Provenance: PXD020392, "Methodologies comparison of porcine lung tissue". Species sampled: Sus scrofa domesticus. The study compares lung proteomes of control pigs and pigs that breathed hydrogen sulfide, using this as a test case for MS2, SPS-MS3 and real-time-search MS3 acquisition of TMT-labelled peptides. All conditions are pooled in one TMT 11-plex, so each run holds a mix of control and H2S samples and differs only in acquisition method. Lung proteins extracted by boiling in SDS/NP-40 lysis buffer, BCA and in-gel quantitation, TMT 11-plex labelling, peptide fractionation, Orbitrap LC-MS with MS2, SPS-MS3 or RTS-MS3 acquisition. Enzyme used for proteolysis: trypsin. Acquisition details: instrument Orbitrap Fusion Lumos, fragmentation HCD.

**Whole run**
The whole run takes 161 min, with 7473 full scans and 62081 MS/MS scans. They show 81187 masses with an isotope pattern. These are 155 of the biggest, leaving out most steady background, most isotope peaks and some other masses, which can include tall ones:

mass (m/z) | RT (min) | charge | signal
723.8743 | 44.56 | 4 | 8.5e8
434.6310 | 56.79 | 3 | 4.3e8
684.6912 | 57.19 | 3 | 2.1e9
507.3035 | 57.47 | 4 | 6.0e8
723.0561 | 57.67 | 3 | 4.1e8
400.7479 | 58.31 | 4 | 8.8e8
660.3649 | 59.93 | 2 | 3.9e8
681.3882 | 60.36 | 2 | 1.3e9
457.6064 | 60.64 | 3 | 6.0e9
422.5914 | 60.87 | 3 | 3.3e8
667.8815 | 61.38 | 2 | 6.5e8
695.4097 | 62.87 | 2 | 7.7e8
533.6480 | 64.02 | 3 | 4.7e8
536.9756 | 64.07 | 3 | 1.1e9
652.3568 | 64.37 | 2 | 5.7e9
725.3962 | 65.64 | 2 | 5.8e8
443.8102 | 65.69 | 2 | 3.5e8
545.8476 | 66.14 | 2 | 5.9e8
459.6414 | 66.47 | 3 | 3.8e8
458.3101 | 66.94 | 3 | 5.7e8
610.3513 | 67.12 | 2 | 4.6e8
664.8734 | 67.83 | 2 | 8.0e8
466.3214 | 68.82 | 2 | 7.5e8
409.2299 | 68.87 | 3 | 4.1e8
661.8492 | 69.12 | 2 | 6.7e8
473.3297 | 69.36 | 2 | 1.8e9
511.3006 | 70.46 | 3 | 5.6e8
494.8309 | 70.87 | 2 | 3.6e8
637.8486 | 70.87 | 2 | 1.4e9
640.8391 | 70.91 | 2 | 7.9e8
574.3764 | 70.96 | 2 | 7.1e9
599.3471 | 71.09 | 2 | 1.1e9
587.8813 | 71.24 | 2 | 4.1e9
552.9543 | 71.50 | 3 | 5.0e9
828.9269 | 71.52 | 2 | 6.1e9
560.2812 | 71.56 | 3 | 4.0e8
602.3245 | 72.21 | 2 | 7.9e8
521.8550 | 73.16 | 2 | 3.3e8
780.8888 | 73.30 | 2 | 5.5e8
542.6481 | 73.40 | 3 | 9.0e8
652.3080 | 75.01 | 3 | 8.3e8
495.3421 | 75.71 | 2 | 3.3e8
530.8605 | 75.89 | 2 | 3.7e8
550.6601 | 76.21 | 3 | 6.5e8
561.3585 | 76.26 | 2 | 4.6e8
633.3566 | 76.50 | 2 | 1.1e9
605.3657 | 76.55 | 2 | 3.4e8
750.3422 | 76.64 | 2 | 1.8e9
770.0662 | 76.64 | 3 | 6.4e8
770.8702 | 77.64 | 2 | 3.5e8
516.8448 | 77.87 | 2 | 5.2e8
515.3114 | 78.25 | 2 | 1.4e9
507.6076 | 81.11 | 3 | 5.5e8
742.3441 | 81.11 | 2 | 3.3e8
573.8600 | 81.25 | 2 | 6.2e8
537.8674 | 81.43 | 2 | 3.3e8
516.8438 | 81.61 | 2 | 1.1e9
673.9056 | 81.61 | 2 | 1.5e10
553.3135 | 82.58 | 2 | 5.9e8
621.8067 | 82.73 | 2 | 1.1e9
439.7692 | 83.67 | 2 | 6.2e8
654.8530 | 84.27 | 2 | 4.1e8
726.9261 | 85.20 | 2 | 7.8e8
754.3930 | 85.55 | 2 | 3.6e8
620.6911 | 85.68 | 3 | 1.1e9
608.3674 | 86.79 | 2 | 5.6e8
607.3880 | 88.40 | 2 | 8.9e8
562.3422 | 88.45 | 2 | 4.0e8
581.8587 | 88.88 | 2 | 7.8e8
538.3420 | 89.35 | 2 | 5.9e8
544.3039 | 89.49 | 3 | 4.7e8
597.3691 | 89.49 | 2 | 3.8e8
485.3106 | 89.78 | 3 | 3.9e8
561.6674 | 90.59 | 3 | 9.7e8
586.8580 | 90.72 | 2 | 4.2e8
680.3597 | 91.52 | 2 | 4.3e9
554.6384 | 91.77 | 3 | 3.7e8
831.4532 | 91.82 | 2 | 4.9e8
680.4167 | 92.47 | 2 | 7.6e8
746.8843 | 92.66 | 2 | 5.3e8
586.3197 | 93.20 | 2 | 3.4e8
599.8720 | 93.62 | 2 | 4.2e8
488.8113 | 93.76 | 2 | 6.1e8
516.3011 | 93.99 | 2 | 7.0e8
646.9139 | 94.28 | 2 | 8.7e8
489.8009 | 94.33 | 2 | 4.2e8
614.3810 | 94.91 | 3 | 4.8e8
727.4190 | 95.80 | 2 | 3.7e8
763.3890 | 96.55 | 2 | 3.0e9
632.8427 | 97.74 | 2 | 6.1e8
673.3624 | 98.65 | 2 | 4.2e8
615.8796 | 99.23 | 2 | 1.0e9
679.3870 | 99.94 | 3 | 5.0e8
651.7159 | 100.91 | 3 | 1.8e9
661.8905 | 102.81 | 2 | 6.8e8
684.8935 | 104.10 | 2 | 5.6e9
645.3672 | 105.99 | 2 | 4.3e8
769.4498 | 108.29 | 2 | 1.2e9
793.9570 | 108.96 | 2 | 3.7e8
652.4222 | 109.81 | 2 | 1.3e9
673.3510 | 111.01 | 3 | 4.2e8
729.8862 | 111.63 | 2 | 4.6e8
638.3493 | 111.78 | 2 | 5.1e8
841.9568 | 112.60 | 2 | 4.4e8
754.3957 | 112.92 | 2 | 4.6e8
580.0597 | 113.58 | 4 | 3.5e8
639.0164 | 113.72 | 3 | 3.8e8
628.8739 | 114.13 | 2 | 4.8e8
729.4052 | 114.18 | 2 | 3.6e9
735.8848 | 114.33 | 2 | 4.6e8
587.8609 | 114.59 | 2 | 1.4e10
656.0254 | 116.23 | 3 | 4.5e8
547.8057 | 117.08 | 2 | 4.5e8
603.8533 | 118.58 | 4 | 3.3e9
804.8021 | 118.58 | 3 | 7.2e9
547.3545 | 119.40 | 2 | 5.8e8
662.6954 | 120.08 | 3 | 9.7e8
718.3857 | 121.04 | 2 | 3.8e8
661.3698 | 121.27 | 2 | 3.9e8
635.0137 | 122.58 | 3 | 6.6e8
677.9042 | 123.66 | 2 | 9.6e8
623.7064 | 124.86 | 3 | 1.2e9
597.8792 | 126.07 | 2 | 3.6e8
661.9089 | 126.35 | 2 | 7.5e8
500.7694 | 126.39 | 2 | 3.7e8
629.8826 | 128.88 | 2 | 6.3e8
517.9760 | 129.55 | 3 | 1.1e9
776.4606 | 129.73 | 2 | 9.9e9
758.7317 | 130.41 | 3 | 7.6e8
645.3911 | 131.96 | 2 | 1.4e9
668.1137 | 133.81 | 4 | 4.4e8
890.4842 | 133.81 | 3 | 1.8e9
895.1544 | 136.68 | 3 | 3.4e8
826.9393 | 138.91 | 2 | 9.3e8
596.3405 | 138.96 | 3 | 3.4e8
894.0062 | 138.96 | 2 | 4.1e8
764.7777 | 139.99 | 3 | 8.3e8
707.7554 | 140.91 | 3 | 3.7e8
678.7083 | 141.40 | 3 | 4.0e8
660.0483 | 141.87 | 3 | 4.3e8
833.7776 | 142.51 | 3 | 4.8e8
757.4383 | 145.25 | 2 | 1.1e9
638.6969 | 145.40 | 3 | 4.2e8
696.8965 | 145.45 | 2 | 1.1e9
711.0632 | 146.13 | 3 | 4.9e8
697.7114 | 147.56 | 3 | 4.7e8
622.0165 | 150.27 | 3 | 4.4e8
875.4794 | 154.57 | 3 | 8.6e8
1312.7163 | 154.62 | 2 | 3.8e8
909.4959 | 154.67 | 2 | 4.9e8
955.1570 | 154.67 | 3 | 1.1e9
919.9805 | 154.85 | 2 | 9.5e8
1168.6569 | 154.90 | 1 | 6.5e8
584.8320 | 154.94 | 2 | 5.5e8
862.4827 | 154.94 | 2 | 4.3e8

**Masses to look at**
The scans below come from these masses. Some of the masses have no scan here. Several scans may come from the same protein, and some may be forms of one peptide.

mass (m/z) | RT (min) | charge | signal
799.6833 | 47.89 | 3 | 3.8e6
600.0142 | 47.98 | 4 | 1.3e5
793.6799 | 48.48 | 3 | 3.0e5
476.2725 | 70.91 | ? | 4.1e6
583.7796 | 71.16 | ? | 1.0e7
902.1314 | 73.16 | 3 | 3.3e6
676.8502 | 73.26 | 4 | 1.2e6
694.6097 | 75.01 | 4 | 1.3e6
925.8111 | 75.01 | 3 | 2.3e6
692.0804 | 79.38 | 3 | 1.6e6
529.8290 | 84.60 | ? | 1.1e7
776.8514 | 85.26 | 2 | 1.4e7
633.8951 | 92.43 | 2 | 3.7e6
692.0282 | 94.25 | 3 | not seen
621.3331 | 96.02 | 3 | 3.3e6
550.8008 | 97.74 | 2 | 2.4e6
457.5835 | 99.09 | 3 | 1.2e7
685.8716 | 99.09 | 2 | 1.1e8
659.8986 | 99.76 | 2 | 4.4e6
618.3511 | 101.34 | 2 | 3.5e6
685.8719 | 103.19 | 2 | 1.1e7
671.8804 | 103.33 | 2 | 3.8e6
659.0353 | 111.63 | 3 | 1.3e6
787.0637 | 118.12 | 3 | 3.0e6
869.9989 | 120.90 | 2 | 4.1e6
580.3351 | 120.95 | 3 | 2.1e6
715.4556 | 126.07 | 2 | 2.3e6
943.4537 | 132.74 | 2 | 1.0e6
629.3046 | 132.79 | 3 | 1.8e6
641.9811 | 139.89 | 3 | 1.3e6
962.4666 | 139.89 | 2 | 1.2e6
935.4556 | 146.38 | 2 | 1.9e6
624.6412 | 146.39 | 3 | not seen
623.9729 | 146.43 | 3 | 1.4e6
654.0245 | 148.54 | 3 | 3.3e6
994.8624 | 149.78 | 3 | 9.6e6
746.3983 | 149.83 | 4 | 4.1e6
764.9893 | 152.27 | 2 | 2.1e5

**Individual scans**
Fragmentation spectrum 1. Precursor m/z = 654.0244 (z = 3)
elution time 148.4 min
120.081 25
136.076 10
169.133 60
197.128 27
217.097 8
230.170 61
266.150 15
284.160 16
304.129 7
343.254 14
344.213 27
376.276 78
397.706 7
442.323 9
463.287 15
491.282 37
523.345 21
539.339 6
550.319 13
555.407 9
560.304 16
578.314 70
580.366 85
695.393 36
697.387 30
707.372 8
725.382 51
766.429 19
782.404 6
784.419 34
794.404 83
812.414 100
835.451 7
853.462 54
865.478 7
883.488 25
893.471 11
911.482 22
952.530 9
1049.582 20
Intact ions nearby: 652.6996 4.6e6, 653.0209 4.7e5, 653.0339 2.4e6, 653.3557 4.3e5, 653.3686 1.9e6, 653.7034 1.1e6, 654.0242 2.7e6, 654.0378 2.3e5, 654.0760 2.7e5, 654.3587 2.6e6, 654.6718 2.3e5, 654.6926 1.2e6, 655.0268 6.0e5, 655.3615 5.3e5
Call: (tmt)-GGFSFSVPVSADGFK(tmt)
Posterior probability: 99%
Could also be: none found
Assignments: 376.276 is y1, 523.345 is y2, 580.366 is y3, 695.393 is y4, 766.429 is y5, 853.462 is y6, 952.530 is y7, 1049.582 is y8, 344.213 is b2, 491.282 is b3, 578.314 is b4, 725.382 is b5, 812.414 is b6, 911.482 is b7, 835.451 is y6-H2O, 560.304 is b4-H2O, 707.372 is b5-H2O, 794.404 is b6-H2O, 893.471 is b7-H2O, 463.287 is a3, 550.319 is a4, 697.387 is a5, 784.419 is a6, 883.488 is a7, 169.133 is int(VP-CO), 197.128 is int(VP), 266.150 is int(SVP-H2O), 284.160 is int(SVP), 120.081 is immonium F, 230.170 is intact tag

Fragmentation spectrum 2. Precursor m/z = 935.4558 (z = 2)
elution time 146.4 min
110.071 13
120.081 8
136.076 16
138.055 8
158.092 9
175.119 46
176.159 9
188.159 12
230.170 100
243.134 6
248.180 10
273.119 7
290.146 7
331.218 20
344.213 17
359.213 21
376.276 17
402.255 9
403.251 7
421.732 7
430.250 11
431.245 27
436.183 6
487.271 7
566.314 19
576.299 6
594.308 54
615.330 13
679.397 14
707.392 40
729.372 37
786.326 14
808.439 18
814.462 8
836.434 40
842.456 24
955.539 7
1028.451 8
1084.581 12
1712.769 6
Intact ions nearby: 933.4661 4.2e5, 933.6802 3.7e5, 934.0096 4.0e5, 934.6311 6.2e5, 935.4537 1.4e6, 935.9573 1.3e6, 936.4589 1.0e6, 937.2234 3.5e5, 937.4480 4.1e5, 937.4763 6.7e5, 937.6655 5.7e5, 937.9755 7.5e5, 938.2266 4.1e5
Call: (tmt)-EAGQNLLEMMAYDR
Posterior probability: 99%
Could also be: none found
Assignments: 175.119 is y1, 290.146 is y2, 786.326 is y6, 1028.451 is y8, 359.213 is b1, 430.250 is b2, 487.271 is b3, 615.330 is b4, 729.372 is b5, 842.456 is b6, 955.539 is b7, 1084.581 is b8, 158.092 is y1-NH3, 273.119 is y2-NH3, 436.183 is y3-NH3, 331.218 is a1, 402.255 is a2, 814.462 is a6, 136.076 is immonium Y, 230.170 is intact tag

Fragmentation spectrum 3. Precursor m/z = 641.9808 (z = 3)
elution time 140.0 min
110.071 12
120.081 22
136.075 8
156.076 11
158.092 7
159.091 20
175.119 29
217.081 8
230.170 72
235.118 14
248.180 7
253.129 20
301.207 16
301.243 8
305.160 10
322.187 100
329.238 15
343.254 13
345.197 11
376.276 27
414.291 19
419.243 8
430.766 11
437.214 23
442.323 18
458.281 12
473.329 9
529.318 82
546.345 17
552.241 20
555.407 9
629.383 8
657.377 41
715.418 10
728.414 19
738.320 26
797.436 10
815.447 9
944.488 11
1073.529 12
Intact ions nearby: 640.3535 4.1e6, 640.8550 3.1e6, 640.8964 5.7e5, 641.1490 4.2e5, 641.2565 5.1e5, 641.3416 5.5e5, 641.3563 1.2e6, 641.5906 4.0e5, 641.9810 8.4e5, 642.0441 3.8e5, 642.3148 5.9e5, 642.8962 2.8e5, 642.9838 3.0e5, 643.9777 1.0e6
Call: (tmt)-ALDQASEEIWN(deam)DFR
Posterior probability: 99%
Could also be: none found
Assignments: 175.119 is y1, 322.187 is y2, 437.214 is y3, 552.241 is y4, 738.320 is y5, 301.207 is b1, 414.291 is b2, 529.318 is b3, 657.377 is b4, 728.414 is b5, 815.447 is b6, 944.488 is b7, 1073.529 is b8, 158.092 is y1-NH3, 305.160 is y2-NH3, 797.436 is b6-H2O, 629.383 is a4, 217.081 is int(SE), 120.081 is immonium F, 159.091 is immonium W, 230.170 is intact tag

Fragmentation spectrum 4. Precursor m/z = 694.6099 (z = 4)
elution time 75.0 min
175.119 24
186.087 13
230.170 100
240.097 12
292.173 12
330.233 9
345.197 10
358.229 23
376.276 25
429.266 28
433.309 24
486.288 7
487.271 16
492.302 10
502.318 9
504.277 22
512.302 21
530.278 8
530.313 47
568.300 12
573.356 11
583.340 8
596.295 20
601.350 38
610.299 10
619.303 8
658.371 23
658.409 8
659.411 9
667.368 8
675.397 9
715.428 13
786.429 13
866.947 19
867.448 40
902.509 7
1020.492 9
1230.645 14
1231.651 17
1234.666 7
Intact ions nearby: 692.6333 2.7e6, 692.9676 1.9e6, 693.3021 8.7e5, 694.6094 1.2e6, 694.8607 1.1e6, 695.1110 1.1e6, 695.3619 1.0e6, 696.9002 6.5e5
Call: (tmt)-GAATAGQQEPEK(tmt)ESGGSIDEVTR
Posterior probability: 99%
Could also be: none found
Assignments: 175.119 is y1, 504.277 is y4, 619.303 is y5, 1020.492 is y10, 866.947 is y14^2, 358.229 is b2, 429.266 is b3, 530.313 is b4, 601.350 is b5, 658.371 is b6, 786.429 is b7, 512.302 is b4-H2O, 583.340 is b5-H2O, 330.233 is a2, 502.318 is a4, 573.356 is a5, 186.087 is int(GQ), 230.170 is intact tag

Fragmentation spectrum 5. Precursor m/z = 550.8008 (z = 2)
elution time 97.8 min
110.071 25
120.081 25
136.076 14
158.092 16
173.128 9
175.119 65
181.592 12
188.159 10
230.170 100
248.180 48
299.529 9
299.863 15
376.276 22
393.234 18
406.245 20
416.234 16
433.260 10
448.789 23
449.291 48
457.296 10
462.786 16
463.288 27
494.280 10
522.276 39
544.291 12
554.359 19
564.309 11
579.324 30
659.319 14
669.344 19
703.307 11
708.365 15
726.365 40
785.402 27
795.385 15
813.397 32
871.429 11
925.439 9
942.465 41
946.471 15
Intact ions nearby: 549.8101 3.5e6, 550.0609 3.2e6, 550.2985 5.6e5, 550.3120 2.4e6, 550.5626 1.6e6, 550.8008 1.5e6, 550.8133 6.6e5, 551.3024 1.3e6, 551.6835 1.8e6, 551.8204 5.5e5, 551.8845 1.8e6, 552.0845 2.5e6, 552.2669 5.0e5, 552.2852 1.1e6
Call: (tmt)-YEFGSLR
Posterior probability: 99%
Could also be: none found
Assignments: 175.119 is y1, 579.324 is y5, 708.365 is y6, 393.234 is b1, 522.276 is b2, 669.344 is b3, 726.365 is b4, 813.397 is b5, 158.092 is y1-NH3, 795.385 is b5-H2O, 494.280 is a2, 785.402 is a5, 120.081 is immonium F, 136.076 is immonium Y, 230.170 is intact tag

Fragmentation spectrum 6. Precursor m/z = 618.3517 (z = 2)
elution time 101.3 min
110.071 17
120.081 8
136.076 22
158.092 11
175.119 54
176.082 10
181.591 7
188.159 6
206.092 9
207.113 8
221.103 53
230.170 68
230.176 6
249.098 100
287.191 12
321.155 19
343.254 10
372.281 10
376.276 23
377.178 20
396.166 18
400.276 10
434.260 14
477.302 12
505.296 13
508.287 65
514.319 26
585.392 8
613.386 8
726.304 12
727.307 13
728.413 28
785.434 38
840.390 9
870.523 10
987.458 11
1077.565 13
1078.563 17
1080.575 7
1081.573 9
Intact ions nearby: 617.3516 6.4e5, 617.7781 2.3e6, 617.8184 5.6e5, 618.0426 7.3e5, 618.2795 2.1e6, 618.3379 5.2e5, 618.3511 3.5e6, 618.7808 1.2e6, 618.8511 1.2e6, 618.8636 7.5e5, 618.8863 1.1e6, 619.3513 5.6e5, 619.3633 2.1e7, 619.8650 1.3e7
Call: (tmt)-GLNVDGIYR
Posterior probability: 99%
Could also be: none found
Assignments: 175.119 is y1, 508.287 is y4, 287.191 is b1, 400.276 is b2, 514.319 is b3, 613.386 is b4, 728.413 is b5, 785.434 is b6, 158.092 is y1-NH3, 321.155 is y2-NH3, 372.281 is a2, 585.392 is a4, 136.076 is immonium Y, 230.170 is intact tag

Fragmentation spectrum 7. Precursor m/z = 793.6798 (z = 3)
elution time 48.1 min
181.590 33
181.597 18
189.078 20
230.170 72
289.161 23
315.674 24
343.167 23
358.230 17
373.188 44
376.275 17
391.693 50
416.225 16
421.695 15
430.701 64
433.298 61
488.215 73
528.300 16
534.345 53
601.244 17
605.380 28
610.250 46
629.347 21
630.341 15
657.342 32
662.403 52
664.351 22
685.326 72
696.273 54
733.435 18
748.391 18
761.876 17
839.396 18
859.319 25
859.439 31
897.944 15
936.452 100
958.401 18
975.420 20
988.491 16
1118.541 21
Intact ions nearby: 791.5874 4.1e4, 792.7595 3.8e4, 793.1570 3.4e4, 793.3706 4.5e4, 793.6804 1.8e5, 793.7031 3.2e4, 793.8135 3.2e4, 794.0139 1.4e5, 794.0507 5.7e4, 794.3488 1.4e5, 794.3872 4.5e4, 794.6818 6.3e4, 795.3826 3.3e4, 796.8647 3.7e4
Call: (tmt)-ERDDDDEDGDGD(-h2o)GDGATGK(tmt)
Posterior probability: 45%
Could also be: (tmt)-ERDDDDEDGDGDGD(-h2o)GATGK(tmt) (45%)
Too few site-determining ions to place the modification firmly.
Assignments for the first candidate: 376.275 is y1, 433.298 is y2, 534.345 is y3, 605.380 is y4, 662.403 is y5, 988.491 is y9, 630.341 is b3, 315.674 is b3^2, 373.188 is b4^2, 430.701 is b5^2, 975.420 is b6, 488.215 is b6^2, 610.250 is b8^2, 696.273 is b10^2, 859.319 is b14^2, 421.695 is b5-H2O^2, 958.401 is b6-NH3, 601.244 is b8-H2O^2, 230.170 is intact tag

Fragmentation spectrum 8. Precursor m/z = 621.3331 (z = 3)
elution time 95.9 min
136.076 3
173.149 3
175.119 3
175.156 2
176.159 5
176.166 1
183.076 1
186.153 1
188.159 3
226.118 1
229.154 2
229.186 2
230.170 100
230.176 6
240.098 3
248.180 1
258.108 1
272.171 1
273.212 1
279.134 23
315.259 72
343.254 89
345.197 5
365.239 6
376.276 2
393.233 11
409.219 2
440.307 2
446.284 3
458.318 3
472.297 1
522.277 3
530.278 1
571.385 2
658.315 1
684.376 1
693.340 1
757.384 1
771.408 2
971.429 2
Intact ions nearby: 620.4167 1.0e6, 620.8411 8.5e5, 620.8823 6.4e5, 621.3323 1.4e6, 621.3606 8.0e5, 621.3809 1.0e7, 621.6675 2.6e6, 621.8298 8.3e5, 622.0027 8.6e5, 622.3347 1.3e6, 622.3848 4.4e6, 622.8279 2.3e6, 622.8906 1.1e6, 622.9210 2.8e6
Call: (tmt)-N(deam)QGYYDYVK(tmt)PR
Posterior probability: 80%
Could also be: none found
Assignments: 175.119 is y1, 272.171 is y2, 446.284 is y5^2, 345.197 is b1, 530.278 is b3, 693.340 is b4, 971.429 is b6, 136.076 is immonium Y, 230.170 is intact tag

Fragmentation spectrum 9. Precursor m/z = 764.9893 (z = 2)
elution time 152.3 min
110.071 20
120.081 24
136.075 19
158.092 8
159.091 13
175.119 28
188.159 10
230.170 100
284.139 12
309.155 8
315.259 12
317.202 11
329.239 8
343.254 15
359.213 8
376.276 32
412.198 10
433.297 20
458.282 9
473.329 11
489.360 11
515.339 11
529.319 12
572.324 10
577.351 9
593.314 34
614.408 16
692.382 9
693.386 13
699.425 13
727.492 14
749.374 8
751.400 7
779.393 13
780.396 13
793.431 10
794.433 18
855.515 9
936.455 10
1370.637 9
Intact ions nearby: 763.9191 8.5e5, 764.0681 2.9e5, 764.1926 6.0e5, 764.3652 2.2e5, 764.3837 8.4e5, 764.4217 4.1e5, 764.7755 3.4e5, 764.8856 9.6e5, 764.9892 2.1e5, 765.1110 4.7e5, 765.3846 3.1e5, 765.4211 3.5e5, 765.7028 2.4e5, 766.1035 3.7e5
Call: (tmt)-SK(tmt)RPEPK(tmt)
Posterior probability: 80%
Could also be: none found
Assignments: 376.276 is y1, 473.329 is y2, 699.425 is y4, 317.202 is b1, 230.170 is intact tag

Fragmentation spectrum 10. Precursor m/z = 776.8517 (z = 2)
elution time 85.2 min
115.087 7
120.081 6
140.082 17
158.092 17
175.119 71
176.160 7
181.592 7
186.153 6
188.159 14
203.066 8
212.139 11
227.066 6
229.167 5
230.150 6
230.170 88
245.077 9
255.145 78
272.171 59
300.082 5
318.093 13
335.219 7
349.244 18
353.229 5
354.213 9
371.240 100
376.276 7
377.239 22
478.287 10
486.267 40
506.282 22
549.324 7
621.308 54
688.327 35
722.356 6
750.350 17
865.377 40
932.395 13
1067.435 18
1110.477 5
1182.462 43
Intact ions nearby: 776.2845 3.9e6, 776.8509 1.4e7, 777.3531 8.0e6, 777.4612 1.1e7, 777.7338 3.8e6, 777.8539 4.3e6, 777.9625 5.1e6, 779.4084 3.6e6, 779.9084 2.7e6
Call: (tmt)-FEDEDSDDVPR
Posterior probability: 99%
Could also be: none found
Assignments: 175.119 is y1, 272.171 is y2, 371.240 is y3, 486.267 is y4, 688.327 is y6, 932.395 is y8, 377.239 is b1, 506.282 is b2, 621.308 is b3, 750.350 is b4, 865.377 is b5, 1067.435 is b7, 1182.462 is b8, 158.092 is y1-NH3, 255.145 is y2-NH3, 353.229 is y3-H2O, 354.213 is y3-NH3, 349.244 is a1, 478.287 is a2, 722.356 is a4, 203.066 is int(DS), 227.066 is int(ED-H2O), 245.077 is int(ED), 300.082 is int(DSD-H2O), 318.093 is int(DSD), 120.081 is immonium F, 230.170 is intact tag

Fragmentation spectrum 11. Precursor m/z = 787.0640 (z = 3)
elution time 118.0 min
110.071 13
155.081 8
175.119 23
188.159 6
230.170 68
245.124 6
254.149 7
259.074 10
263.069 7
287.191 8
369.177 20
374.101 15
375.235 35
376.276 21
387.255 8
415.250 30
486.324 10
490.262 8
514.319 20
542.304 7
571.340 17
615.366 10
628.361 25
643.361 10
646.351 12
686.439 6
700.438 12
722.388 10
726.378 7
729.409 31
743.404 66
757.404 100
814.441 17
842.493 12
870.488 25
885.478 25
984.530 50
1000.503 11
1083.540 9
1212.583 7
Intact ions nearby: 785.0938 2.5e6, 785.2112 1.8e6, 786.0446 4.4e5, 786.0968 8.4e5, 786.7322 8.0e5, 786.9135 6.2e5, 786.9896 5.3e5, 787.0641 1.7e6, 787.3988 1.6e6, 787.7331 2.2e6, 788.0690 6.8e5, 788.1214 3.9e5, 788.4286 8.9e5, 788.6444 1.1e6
Call: (tmt)-GQVGGEINVEM(ox)DAAPGVDLSR
Posterior probability: 99%
Could also be: none found
Assignments: 175.119 is y1, 375.235 is y3, 490.262 is y4, 646.351 is y6, 743.404 is y7, 814.441 is y8, 885.478 is y9, 1000.503 is y10, 287.191 is b1, 415.250 is b2, 514.319 is b3, 571.340 is b4, 628.361 is b5, 757.404 is b6, 870.488 is b7, 984.530 is b8, 245.124 is y2-NH3, 726.378 is y7-NH3, 1083.540 is y11-CH4SO, 1212.583 is y12-CH4SO, 387.255 is a2, 486.324 is a3, 729.409 is a6, 842.493 is a7, 155.081 is int(PG), 254.149 is int(PGV), 263.069 is int(M(ox)D), 369.177 is int(PGVD), 230.170 is intact tag

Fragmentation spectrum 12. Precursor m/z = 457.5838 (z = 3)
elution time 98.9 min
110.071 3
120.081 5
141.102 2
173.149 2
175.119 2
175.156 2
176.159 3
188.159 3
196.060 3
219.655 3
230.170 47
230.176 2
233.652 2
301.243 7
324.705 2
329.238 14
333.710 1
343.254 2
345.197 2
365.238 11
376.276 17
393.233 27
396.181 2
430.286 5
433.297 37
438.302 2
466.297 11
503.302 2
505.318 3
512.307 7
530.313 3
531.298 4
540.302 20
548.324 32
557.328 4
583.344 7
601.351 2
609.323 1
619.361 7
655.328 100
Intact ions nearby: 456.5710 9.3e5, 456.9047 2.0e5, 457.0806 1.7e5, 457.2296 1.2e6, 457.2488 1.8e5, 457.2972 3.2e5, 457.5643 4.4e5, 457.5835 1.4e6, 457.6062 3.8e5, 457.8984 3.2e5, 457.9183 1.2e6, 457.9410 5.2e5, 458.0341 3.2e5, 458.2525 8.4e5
Call: (tmt)-YPFDADGK(tmt)
Posterior probability: 98%
Could also be: none found
Assignments: 376.276 is y1, 433.297 is y2, 548.324 is y3, 619.361 is y4, 393.233 is b1, 530.313 is y3-H2O, 531.298 is y3-NH3, 601.351 is y4-H2O, 365.238 is a1, 120.081 is immonium F, 230.170 is intact tag

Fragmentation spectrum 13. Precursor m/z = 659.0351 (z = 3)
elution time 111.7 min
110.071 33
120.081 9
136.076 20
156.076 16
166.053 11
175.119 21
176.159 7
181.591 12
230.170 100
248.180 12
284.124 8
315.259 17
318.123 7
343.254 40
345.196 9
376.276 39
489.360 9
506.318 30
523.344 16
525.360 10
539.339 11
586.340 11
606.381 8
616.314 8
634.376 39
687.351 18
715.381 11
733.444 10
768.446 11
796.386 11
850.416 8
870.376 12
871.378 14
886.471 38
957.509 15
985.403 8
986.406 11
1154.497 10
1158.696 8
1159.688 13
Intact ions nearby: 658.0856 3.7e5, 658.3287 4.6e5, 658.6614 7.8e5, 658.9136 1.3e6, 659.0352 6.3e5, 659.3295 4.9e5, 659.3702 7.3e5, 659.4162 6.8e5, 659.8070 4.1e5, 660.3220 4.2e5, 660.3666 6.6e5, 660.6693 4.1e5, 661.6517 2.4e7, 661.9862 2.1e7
Call: (tmt)-LLEGEDAHLTQYK(tmt)
Posterior probability: 99%
Could also be: none found
Assignments: 376.276 is y1, 539.339 is y2, 768.446 is y4, 343.254 is b1, 886.471 is b6, 957.509 is b7, 687.351 is y10-NH3^2, 315.259 is a1, 110.071 is immonium H, 136.076 is immonium Y, 230.170 is intact tag
Apparently also in the isolation window: (tmt)-LYQVSPADSGEYVC(cam)R (3+, m/z 658.33): 175.119 is y1, 506.318 is b2, 634.376 is b3, 733.444 is b4, 870.376 is y7, 985.403 is y8

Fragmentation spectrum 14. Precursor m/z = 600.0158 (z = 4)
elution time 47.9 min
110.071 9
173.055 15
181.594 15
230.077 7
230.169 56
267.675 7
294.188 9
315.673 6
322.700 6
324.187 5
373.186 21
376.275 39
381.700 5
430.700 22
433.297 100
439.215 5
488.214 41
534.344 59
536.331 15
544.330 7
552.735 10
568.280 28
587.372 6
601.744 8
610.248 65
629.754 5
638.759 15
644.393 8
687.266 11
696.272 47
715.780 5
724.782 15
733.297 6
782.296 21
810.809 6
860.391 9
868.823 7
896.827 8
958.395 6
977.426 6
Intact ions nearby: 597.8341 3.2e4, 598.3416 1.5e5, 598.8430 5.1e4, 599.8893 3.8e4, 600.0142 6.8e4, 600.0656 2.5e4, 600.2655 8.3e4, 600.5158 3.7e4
Call: (tmt)-ERDDDDEDGDGDGDGATGK(tmt)
Posterior probability: 99%
Could also be: none found
Assignments: 376.275 is y1, 433.297 is y2, 534.344 is y3, 267.675 is y3^2, 315.673 is b3^2, 373.186 is b4^2, 860.391 is b5, 430.700 is b5^2, 488.214 is b6^2, 552.735 is b7^2, 610.248 is b8^2, 638.759 is b9^2, 696.272 is b10^2, 724.782 is b11^2, 782.296 is b12^2, 810.809 is b13^2, 896.827 is b15^2, 587.372 is y4-H2O, 294.188 is y4-H2O^2, 644.393 is y5-H2O, 322.700 is y5-H2O^2, 958.395 is b6-NH3, 629.754 is b9-H2O^2, 687.266 is b10-H2O^2, 715.780 is b11-H2O^2, 173.055 is int(DG), 230.077 is int(GDG), 230.169 is intact tag

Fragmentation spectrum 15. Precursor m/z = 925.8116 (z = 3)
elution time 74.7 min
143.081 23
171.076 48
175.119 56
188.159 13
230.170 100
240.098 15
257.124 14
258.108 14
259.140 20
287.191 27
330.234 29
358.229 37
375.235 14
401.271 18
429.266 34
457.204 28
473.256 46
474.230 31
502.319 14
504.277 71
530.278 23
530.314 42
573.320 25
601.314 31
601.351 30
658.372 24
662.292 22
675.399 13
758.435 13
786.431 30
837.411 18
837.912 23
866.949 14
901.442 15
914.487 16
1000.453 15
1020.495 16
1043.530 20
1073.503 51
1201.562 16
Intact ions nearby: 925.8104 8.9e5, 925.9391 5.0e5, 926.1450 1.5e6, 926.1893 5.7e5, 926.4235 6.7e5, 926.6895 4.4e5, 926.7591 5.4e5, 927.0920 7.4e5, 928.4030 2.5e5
The same neutral mass as scan 4, in a different charge state and at about the same time. Recurring here: scan 4's b4, b5, b6, b7, y1, y4, y10 and y14^2.
Call: (tmt)-GAATAGQQEPEK(tmt)ESGGSIDEVTR
Posterior probability: 99%
Could also be: none found
Assignments: 175.119 is y1, 375.235 is y3, 504.277 is y4, 1020.495 is y10, 866.949 is y14^2, 287.191 is b1, 358.229 is b2, 429.266 is b3, 530.314 is b4, 601.351 is b5, 658.372 is b6, 786.431 is b7, 914.487 is b8, 1043.530 is b9, 259.140 is y2-NH3, 330.234 is a2, 401.271 is a3, 502.319 is a4, 758.435 is a7, 143.081 is int(AA), 240.098 is int(QE-H2O), 257.124 is int(QQ), 258.108 is int(QE), 230.170 is intact tag

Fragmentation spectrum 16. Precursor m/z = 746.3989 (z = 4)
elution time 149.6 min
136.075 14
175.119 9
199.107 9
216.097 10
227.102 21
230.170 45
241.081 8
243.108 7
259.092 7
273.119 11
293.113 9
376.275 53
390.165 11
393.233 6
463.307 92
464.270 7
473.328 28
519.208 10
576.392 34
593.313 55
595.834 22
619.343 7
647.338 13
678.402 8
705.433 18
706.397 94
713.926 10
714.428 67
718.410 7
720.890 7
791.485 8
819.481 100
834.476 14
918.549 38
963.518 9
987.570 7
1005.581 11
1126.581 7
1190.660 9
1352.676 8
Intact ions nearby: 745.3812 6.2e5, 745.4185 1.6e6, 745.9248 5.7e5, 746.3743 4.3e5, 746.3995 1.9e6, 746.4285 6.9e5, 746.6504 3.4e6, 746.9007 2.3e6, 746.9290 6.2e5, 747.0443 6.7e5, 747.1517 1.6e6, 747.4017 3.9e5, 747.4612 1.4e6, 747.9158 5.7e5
Call: (tmt)-YAELLVSQGVVNQPEYEEEISK(tmt)
Posterior probability: 99%
Could also be: none found
Assignments: 376.275 is y1, 463.307 is y2, 576.392 is y3, 705.433 is y4, 834.476 is y5, 963.518 is y6, 1126.581 is y7, 1352.676 is y9, 393.233 is b1, 464.270 is b2, 593.313 is b3, 706.397 is b4, 819.481 is b5, 918.549 is b6, 1005.581 is b7, 1190.660 is b9, 987.570 is b7-H2O, 678.402 is a4, 791.485 is a5, 199.107 is int(PE-CO), 216.097 is int(SQ), 227.102 is int(PE), 241.081 is int(EE-H2O), 243.108 is int(NQ), 259.092 is int(EE), 273.119 is int(SQG), 293.113 is int(EY), 390.165 is int(PEY), 519.208 is int(PEYE), 136.075 is immonium Y, 230.170 is intact tag

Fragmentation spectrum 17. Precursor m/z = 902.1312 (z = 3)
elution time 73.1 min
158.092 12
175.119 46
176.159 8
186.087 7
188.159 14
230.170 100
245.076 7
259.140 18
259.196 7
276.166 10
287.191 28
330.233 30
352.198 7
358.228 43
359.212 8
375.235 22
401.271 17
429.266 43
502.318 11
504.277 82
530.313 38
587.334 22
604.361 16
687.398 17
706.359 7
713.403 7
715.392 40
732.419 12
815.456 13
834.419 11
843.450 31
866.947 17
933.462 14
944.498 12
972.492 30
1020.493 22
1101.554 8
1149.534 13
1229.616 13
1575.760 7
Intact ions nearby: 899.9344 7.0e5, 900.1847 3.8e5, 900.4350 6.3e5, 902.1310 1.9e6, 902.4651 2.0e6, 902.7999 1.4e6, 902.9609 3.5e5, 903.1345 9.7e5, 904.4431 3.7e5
Call: (tmt)-GAATGQQEPEK(tmt)ESGGSIDEVTR
Posterior probability: 99%
Could also be: none found
Assignments: 175.119 is y1, 276.166 is y2, 375.235 is y3, 504.277 is y4, 933.462 is y9, 1020.493 is y10, 1149.534 is y11, 866.947 is y14^2, 287.191 is b1, 358.228 is b2, 429.266 is b3, 530.313 is b4, 587.334 is b5, 715.392 is b6, 843.450 is b7, 972.492 is b8, 158.092 is y1-NH3, 259.140 is y2-NH3, 259.196 is a1, 330.233 is a2, 401.271 is a3, 502.318 is a4, 687.398 is a6, 815.456 is a7, 944.498 is a8, 186.087 is int(GQ), 245.076 is int(DE), 713.403 is int(EPEK(tmt)), 230.170 is intact tag

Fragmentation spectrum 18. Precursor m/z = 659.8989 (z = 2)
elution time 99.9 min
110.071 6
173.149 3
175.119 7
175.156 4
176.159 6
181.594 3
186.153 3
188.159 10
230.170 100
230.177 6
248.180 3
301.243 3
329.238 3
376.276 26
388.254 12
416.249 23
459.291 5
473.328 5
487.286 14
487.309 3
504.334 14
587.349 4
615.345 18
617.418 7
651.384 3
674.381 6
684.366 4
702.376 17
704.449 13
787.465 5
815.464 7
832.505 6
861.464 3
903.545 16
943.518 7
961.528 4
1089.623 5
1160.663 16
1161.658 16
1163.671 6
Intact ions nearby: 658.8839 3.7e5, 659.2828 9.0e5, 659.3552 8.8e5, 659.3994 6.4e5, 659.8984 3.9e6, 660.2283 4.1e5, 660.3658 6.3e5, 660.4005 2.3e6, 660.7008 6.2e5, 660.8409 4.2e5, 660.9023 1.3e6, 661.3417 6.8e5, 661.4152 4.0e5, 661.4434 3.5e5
Call: (tmt)-WAQSLQK(tmt)
Posterior probability: 99%
Could also be: none found
Assignments: 376.276 is y1, 504.334 is y2, 617.418 is y3, 704.449 is y4, 832.505 is y5, 903.545 is y6, 416.249 is b1, 487.286 is b2, 615.345 is b3, 702.376 is b4, 815.464 is b5, 943.518 is b6, 487.309 is y2-NH3, 684.366 is b4-H2O, 388.254 is a1, 459.291 is a2, 587.349 is a3, 674.381 is a4, 787.465 is a5, 651.384 is precursor-NH3^2, 230.170 is intact tag

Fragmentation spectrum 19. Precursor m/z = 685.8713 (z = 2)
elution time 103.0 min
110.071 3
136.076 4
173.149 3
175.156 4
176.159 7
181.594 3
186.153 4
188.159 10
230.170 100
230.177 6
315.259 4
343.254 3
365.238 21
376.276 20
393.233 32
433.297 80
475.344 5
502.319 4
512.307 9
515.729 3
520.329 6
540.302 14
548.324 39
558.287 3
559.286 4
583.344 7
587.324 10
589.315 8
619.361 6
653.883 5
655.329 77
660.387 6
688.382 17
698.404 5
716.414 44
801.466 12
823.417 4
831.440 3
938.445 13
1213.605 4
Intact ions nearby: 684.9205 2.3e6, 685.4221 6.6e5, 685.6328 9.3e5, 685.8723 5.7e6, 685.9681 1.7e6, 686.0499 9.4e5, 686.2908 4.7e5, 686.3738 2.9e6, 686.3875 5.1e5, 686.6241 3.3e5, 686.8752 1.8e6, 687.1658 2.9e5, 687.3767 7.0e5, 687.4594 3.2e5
Same neutral mass as scan 12, in a different charge state, but 4 min later. Recurring here: that scan's b1, y1, y2, y3 and y4.
Call: (tmt)-YPFDADGK(tmt)
Posterior probability: 55%
Could also be: (tmt)-YFPDADGK(tmt) (45%)
The peaks leave doubt about the order of one residue pair.
Assignments for the first candidate: 376.276 is y1, 433.297 is y2, 548.324 is y3, 619.361 is y4, 393.233 is b1, 823.417 is b5, 938.445 is b6, 365.238 is a1, 136.076 is immonium Y, 230.170 is intact tag

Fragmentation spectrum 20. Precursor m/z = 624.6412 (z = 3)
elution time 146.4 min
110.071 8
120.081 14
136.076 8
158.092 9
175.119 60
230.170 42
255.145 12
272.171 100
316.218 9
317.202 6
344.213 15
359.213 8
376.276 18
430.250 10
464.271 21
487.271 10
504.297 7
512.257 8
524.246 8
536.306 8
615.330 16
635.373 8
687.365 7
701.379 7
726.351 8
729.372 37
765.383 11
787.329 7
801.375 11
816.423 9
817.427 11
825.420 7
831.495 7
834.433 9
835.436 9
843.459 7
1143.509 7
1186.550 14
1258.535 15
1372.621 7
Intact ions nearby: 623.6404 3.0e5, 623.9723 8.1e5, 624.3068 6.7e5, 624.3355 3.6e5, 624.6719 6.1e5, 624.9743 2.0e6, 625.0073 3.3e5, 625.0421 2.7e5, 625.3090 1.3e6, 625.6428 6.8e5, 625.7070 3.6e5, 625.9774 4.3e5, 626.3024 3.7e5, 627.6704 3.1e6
Call: (tmt)-EAGQNLLEMMAYDR via the M+2 peak
Posterior probability: 99%
Could also be: none found
Assignments: 175.119 is y1, 524.246 is y4, 359.213 is b1, 430.250 is b2, 487.271 is b3, 615.330 is b4, 729.372 is b5, 158.092 is y1-NH3, 701.379 is a5, 136.076 is immonium Y, 230.170 is intact tag

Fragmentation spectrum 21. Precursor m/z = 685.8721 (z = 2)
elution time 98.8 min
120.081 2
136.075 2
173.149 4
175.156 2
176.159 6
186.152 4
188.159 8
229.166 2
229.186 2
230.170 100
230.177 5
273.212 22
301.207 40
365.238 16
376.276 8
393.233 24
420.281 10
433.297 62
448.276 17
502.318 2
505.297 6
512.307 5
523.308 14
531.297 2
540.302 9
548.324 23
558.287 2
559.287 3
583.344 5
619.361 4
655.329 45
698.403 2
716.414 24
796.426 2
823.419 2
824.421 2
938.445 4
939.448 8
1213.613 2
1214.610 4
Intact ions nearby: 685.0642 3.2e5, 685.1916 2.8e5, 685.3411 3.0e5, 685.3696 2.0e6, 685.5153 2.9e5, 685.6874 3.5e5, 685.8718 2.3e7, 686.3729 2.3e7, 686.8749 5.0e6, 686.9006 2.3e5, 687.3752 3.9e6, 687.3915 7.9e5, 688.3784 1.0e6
Same neutral mass as scan 12, at another charge and at about the same time. Recurring here: that scan's b1, y1, y2, y3 and y4.
Call: (tmt)-YPFDADGK(tmt)
Posterior probability: 98%
Could also be: none found
Assignments: 376.276 is y1, 433.297 is y2, 548.324 is y3, 619.361 is y4, 393.233 is b1, 823.419 is b5, 938.445 is b6, 531.297 is y3-NH3, 365.238 is a1, 120.081 is immonium F, 136.075 is immonium Y, 230.170 is intact tag

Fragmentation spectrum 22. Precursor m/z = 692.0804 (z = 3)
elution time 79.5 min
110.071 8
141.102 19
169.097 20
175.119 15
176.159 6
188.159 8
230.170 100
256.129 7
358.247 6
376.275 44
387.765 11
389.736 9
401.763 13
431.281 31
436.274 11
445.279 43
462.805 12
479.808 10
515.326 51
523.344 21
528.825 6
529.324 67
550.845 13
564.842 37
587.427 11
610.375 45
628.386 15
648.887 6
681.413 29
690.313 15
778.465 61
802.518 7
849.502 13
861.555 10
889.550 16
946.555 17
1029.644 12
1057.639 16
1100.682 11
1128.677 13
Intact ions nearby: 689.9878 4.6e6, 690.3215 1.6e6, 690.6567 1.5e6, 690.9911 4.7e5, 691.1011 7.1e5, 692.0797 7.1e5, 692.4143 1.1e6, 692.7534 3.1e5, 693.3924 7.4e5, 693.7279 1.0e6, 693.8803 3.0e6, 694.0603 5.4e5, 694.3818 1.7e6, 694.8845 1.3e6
Call: (tmt)-K(tmt)QSSPAAPAPASFK(tmt)
Posterior probability: 99%
Could also be: none found
Assignments: 376.275 is y1, 523.344 is y2, 610.375 is y3, 681.413 is y4, 778.465 is y5, 389.736 is y5^2, 849.502 is y6, 946.555 is y7, 587.427 is b1, 358.247 is b2^2, 802.518 is b3, 401.763 is b3^2, 889.550 is b4, 445.279 is b4^2, 1057.639 is b6, 529.324 is b6^2, 1128.677 is b7, 564.842 is b7^2, 648.887 is b9^2, 436.274 is b4-H2O^2, 861.555 is a4, 1029.644 is a6, 1100.682 is a7, 141.102 is int(PA-CO), 169.097 is int(PA), 256.129 is int(SPA), 230.170 is intact tag

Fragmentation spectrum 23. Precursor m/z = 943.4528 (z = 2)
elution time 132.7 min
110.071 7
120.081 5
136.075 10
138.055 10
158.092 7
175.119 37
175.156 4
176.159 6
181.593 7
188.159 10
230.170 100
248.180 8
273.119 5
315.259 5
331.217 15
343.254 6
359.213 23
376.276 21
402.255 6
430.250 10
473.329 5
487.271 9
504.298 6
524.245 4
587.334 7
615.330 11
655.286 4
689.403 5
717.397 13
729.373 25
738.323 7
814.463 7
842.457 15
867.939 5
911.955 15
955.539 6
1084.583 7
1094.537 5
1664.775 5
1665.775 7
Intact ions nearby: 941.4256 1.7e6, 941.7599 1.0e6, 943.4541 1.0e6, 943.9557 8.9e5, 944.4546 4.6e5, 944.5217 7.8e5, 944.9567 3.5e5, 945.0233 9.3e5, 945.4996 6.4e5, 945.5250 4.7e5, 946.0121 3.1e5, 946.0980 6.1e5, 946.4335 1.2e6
Against scan 2, the neutral mass is about 15.99 Da heavier. Recurring here: that scan's b2, b3, b4, b5, b6, b7, b8 and y1.
Call: (tmt)-EAGQNLLEM(ox)MAYDR
Posterior probability: 90%
Could also be: (tmt)-EAGQNLLEMM(ox)AYDR (5%)
Too few site-determining ions to place the modification firmly.
Assignments for the first candidate: 175.119 is y1, 524.245 is y4, 655.286 is y5, 359.213 is b1, 430.250 is b2, 487.271 is b3, 615.330 is b4, 729.373 is b5, 842.457 is b6, 955.539 is b7, 1084.583 is b8, 158.092 is y1-NH3, 273.119 is y2-NH3, 738.323 is y6-CH4SO, 331.217 is a1, 402.255 is a2, 587.334 is a4, 814.463 is a6, 136.075 is immonium Y, 230.170 is intact tag

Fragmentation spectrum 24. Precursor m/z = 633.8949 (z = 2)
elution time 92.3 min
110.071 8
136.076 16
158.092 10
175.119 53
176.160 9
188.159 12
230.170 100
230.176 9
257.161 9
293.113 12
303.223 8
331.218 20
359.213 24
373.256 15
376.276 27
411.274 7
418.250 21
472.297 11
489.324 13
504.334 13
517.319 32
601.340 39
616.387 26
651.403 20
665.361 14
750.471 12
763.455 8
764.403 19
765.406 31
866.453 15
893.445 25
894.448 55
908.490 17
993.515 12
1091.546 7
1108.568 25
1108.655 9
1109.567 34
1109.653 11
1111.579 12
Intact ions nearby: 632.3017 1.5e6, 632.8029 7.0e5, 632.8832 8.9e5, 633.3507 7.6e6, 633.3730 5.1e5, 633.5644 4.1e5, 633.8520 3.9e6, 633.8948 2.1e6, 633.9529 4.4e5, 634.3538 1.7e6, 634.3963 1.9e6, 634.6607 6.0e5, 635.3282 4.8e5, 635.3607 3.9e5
Call: (tmt)-TSVVFQK(tmt)
Posterior probability: 99%
Could also be: none found
Assignments: 376.276 is y1, 504.334 is y2, 651.403 is y3, 750.471 is y4, 331.218 is b1, 418.250 is b2, 517.319 is b3, 616.387 is b4, 763.455 is b5, 303.223 is a1, 489.324 is a3, 230.170 is intact tag
Apparently also in the isolation window: (tmt)-EIEYEVVR (2+, m/z 633.35): 175.119 is y1, 373.256 is y3, 472.297 is b2, 601.340 is b3, 665.361 is y5, 764.403 is b4, 893.445 is b5

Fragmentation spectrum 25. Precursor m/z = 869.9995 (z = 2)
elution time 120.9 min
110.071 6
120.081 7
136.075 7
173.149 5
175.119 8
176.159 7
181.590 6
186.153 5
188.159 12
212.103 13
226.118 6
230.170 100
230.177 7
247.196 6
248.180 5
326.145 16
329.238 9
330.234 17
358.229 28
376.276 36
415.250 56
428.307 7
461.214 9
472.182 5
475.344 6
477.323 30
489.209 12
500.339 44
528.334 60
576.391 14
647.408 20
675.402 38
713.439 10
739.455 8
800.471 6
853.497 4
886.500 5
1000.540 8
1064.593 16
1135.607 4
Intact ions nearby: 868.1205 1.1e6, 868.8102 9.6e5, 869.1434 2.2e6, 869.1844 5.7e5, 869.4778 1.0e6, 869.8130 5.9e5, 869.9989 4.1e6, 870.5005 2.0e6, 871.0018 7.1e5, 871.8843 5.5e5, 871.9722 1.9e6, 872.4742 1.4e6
Call: (tmt)-QGLFPNNYVTK(tmt)
Posterior probability: 99%
Could also be: none found
Assignments: 376.276 is y1, 477.323 is y2, 576.391 is y3, 739.455 is y4, 853.497 is y5, 1064.593 is y7, 358.229 is b1, 415.250 is b2, 528.334 is b3, 675.402 is b4, 886.500 is b6, 1000.540 is b7, 330.234 is a1, 500.339 is a3, 647.408 is a4, 212.103 is int(PN), 326.145 is int(PNN), 489.209 is int(PNNY), 120.081 is immonium F, 136.075 is immonium Y, 230.170 is intact tag

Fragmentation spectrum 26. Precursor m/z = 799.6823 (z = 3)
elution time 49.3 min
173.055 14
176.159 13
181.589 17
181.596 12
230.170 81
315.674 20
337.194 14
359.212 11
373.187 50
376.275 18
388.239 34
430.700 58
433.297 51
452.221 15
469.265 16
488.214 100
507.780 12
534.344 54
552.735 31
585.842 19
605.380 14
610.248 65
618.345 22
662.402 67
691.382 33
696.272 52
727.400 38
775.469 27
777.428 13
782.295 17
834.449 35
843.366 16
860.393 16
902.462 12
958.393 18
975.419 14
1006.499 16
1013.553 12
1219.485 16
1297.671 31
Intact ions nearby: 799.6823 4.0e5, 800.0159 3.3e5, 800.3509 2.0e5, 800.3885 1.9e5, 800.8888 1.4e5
The same neutral mass as scan 14, at another charge. Shared peaks include scan 14's b6^2, b7^2, b8^2, b10^2, b12^2, y1, y2 and y3.
Call: (tmt)-ERDDDDEDGDGDGDGATGK(tmt)
Posterior probability: 99%
Could also be: none found
Assignments: 376.275 is y1, 433.297 is y2, 534.344 is y3, 605.380 is y4, 662.402 is y5, 777.428 is y6, 834.449 is y7, 1006.499 is y9, 359.212 is b1, 315.674 is b3^2, 373.187 is b4^2, 860.393 is b5, 430.700 is b5^2, 975.419 is b6, 488.214 is b6^2, 552.735 is b7^2, 1219.485 is b8, 610.248 is b8^2, 696.272 is b10^2, 782.295 is b12^2, 843.366 is b5-NH3, 958.393 is b6-NH3, 173.055 is int(DG), 230.170 is intact tag

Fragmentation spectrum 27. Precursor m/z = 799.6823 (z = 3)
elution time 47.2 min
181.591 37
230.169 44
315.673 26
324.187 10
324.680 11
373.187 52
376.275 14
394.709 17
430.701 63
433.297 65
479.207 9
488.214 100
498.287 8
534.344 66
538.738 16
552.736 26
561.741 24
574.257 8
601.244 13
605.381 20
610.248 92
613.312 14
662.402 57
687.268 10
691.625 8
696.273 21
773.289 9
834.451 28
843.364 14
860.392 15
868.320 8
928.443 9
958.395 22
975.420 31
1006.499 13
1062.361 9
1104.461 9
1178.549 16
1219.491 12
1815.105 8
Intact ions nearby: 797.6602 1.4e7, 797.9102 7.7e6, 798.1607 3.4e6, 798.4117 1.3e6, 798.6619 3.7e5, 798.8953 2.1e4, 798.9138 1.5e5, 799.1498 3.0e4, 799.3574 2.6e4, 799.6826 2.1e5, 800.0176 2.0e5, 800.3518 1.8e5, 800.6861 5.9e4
The same precursor as scan 26, but 2 min earlier. Recurring here: that scan's b10^2, y1, y2, y3, y4, y5, y7 and y9.
Call: (tmt)-ERDDDDEDGDGDGDGATGK(tmt)
Posterior probability: 99%
Could also be: none found
Assignments: 376.275 is y1, 433.297 is y2, 534.344 is y3, 605.381 is y4, 662.402 is y5, 834.451 is y7, 1006.499 is y9, 1178.549 is y11, 315.673 is b3^2, 373.187 is b4^2, 860.392 is b5, 430.701 is b5^2, 975.420 is b6, 488.214 is b6^2, 1104.461 is b7, 552.736 is b7^2, 1219.491 is b8, 610.248 is b8^2, 696.273 is b10^2, 868.320 is b14^2, 498.287 is b2-NH3, 613.312 is b3-NH3, 843.364 is b5-NH3, 958.395 is b6-NH3, 479.207 is b6-H2O^2, 601.244 is b8-H2O^2, 687.268 is b10-H2O^2, 773.289 is b12-H2O^2, 230.169 is intact tag

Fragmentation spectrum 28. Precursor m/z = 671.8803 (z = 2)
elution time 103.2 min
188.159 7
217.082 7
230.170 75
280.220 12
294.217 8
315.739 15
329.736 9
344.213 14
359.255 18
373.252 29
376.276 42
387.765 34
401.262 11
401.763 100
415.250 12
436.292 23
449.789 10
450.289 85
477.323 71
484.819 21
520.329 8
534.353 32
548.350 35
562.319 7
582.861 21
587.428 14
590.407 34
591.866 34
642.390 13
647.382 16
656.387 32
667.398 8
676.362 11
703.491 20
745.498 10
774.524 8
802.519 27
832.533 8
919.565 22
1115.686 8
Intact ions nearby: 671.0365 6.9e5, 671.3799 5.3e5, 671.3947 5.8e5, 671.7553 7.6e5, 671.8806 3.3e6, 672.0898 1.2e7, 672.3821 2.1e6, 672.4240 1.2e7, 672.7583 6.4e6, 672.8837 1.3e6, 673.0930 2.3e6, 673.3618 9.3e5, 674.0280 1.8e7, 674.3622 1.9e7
Call: (tmt)-NAFNFGSK(tmt)
Posterior probability: 90%
Could also be: none found
Assignments: 376.276 is y1, 520.329 is y3, 667.398 is y4, 344.213 is b1, 415.250 is b2, 562.319 is b3, 676.362 is b4, 230.170 is intact tag

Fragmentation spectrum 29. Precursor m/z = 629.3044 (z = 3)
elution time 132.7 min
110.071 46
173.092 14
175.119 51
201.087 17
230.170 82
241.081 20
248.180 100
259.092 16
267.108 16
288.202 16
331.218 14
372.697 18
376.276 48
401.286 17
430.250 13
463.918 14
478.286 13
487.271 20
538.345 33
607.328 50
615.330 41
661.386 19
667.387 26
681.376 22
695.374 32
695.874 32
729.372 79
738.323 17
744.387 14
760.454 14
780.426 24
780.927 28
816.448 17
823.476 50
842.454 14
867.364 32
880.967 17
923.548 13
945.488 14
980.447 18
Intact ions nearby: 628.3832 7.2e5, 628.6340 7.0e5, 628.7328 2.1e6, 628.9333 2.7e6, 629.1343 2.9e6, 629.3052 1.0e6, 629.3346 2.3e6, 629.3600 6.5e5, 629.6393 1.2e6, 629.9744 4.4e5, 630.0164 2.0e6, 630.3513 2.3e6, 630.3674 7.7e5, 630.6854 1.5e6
The same neutral mass as scan 23, in a different charge state and at about the same time. Shared peaks include scan 23's b2, b3, b4, b5, b6 and y1.
Call: (tmt)-EAGQNLLEM(ox)MAYDR
Posterior probability: 50%
Could also be: (tmt)-EAGQNLLEMM(ox)AYDR (35%)
Too few site-determining ions to place the modification firmly.
Assignments for the first candidate: 175.119 is y1, 430.250 is b2, 487.271 is b3, 615.330 is b4, 729.372 is b5, 842.454 is b6, 738.323 is y6-CH4SO, 867.364 is y7-CH4SO, 980.447 is y8-CH4SO, 331.218 is a1, 230.170 is intact tag

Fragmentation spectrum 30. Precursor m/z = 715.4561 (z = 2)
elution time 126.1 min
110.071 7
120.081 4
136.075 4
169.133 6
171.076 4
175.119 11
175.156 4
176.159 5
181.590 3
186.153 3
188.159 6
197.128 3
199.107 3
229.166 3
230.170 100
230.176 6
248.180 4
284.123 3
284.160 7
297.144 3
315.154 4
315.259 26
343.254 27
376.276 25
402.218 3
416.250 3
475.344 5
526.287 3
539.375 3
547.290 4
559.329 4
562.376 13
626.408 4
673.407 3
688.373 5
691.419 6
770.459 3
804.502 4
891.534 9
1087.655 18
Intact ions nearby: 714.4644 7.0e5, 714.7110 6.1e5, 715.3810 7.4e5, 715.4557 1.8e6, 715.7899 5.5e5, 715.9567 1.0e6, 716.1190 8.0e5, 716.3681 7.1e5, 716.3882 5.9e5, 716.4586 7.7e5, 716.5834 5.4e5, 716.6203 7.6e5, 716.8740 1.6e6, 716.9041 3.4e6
Call: (tmt)-LPVSLESVK(tmt)
Posterior probability: 99%
Could also be: none found
Assignments: 376.276 is y1, 475.344 is y2, 562.376 is y3, 691.419 is y4, 804.502 is y5, 891.534 is y6, 1087.655 is y8, 343.254 is b1, 539.375 is b3, 626.408 is b4, 673.407 is y4-H2O, 315.259 is a1, 284.160 is int(PVS), 526.287 is int(PVSLE), 230.170 is intact tag

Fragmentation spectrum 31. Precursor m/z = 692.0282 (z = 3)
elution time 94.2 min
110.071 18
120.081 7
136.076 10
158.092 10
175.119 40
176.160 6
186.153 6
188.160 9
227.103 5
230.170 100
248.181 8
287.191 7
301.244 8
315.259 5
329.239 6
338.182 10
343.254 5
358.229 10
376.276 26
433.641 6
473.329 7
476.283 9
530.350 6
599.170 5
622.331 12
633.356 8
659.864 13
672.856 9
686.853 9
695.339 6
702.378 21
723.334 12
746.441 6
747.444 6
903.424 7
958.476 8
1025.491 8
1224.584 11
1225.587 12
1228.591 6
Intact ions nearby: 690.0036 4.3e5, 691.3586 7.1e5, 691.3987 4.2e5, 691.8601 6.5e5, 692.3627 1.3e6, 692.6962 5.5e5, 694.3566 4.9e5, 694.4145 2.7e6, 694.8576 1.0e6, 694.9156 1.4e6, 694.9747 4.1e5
Call: (tmt)-GFC(cam)EYK(tmt)EPESTLR
Posterior probability: 99%
Could also be: none found
Assignments: 175.119 is y1, 476.283 is y4, 702.378 is y6, 287.191 is b1, 723.334 is b4, 622.331 is b6^2, 686.853 is b7^2, 158.092 is y1-NH3, 695.339 is a4, 120.081 is immonium F, 136.076 is immonium Y, 230.170 is intact tag

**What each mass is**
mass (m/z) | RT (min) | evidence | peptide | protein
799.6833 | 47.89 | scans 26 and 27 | (tmt)-ERDDDDEDGDGDGDGATGK(tmt) | METAP2
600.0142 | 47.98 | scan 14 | (tmt)-ERDDDDEDGDGDGDGATGK(tmt) | METAP2
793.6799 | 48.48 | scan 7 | (tmt)-ERDDDDEDGDGD(-h2o)GDGATGK(tmt) (site uncertain) | METAP2
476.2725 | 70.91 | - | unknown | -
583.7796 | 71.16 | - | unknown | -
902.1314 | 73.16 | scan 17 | (tmt)-GAATGQQEPEK(tmt)ESGGSIDEVTR | METAP2
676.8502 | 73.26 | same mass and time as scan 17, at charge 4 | (tmt)-GAATGQQEPEK(tmt)ESGGSIDEVTR | METAP2
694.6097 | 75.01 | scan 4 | (tmt)-GAATAGQQEPEK(tmt)ESGGSIDEVTR | a variant or close relative of METAP2
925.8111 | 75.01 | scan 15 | (tmt)-GAATAGQQEPEK(tmt)ESGGSIDEVTR | a variant or close relative of METAP2
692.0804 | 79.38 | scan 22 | (tmt)-K(tmt)QSSPAAPAPASFK(tmt) | RANBP2
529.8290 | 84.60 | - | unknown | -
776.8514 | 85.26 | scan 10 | (tmt)-FEDEDSDDVPR | RBM25
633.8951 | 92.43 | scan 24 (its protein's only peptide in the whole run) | (tmt)-TSVVFQK(tmt) | POLR1H (rests on one peptide)
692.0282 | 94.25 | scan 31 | (tmt)-GFC(cam)EYK(tmt)EPESTLR | RBM25
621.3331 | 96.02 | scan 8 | (tmt)-N(deam)QGYYDYVK(tmt)PR (uncertain) | 2-oxoglutarate dehydrogenase complex component E1 (A0A480IZC4), if the peptide is right
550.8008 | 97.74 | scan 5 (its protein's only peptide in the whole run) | (tmt)-YEFGSLR | PIK3C2B (rests on one peptide)
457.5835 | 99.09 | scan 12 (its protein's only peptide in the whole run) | (tmt)-YPFDADGK(tmt) | C2H2-type domain-containing protein (A0A8D0QGE4) (rests on one peptide)
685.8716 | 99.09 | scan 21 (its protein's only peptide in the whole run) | (tmt)-YPFDADGK(tmt) | C2H2-type domain-containing protein (A0A8D0QGE4) (rests on one peptide)
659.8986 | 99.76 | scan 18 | (tmt)-WAQSLQK(tmt) | RANBP2
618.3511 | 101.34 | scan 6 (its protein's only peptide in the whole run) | (tmt)-GLNVDGIYR | ARHGAP15 (rests on one peptide)
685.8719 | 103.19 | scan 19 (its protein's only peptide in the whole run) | (tmt)-YPFDADGK(tmt) (uncertain) | C2H2-type domain-containing protein (A0A8D0QGE4), if the peptide is right (rests on one peptide)
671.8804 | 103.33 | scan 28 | (tmt)-NAFNFGSK(tmt) | RANBP2
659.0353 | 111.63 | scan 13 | (tmt)-LLEGEDAHLTQYK(tmt) | KRT17 of Homo sapiens (or a close relative), a contaminant
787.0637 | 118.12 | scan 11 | (tmt)-GQVGGEINVEM(ox)DAAPGVDLSR | KRT17 of Homo sapiens (or a close relative), a contaminant
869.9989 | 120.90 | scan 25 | (tmt)-QGLFPNNYVTK(tmt) | MYO1E
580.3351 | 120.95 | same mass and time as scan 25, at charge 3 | (tmt)-QGLFPNNYVTK(tmt) | MYO1E
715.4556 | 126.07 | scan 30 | (tmt)-LPVSLESVK(tmt) | RANBP2
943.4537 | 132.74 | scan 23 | (tmt)-EAGQNLLEM(ox)MAYDR (site uncertain) | RANBP2
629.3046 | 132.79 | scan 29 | (tmt)-EAGQNLLEM(ox)MAYDR (site uncertain) | RANBP2
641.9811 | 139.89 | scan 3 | (tmt)-ALDQASEEIWN(deam)DFR | METAP2
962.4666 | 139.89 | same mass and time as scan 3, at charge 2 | (tmt)-ALDQASEEIWN(deam)DFR | METAP2
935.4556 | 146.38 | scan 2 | (tmt)-EAGQNLLEMMAYDR | RANBP2
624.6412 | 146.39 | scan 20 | (tmt)-EAGQNLLEMMAYDR via the M+2 peak | RANBP2
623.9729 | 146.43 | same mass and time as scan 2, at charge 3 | (tmt)-EAGQNLLEMMAYDR | RANBP2
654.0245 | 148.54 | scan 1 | (tmt)-GGFSFSVPVSADGFK(tmt) | RANBP2
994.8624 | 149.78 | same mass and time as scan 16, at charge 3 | (tmt)-YAELLVSQGVVNQPEYEEEISK(tmt) | 2-oxoglutarate dehydrogenase complex component E1 (A0A480IZC4)
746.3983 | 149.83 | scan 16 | (tmt)-YAELLVSQGVVNQPEYEEEISK(tmt) | 2-oxoglutarate dehydrogenase complex component E1 (A0A480IZC4)
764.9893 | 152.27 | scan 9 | (tmt)-SK(tmt)RPEPK(tmt) (uncertain) | -

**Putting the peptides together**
- Scans 1, 2, 18, 20, 22, 23, 28, 29 and 30: 6 peptides of E3 SUMO-protein ligase RanBP2 (RANBP2, I3LLK1). These scans cover residues 389-402, 630-636, 787-795, 1139-1146, 1613-1626 and 1872-1886 of its 3233 residues.
- Scans 3, 4, 7, 14, 15, 17, 26 and 27: 4 peptides of Methionine aminopeptidase 2 (METAP2, I3LSP1) or of its close relatives.
- Scans 10 and 31: 2 peptides of RNA-binding protein 25 (RBM25, A0A0B8RTA7). These scans cover residues 130-142 and 698-708 of its 843 residues.
- Scans 11 and 13: 2 peptides of Keratin, type I cytoskeletal 17 (KRT17, Q04695, Homo sapiens), a common contaminant. These scans cover residues 231-251 and 387-399 of its 432 residues.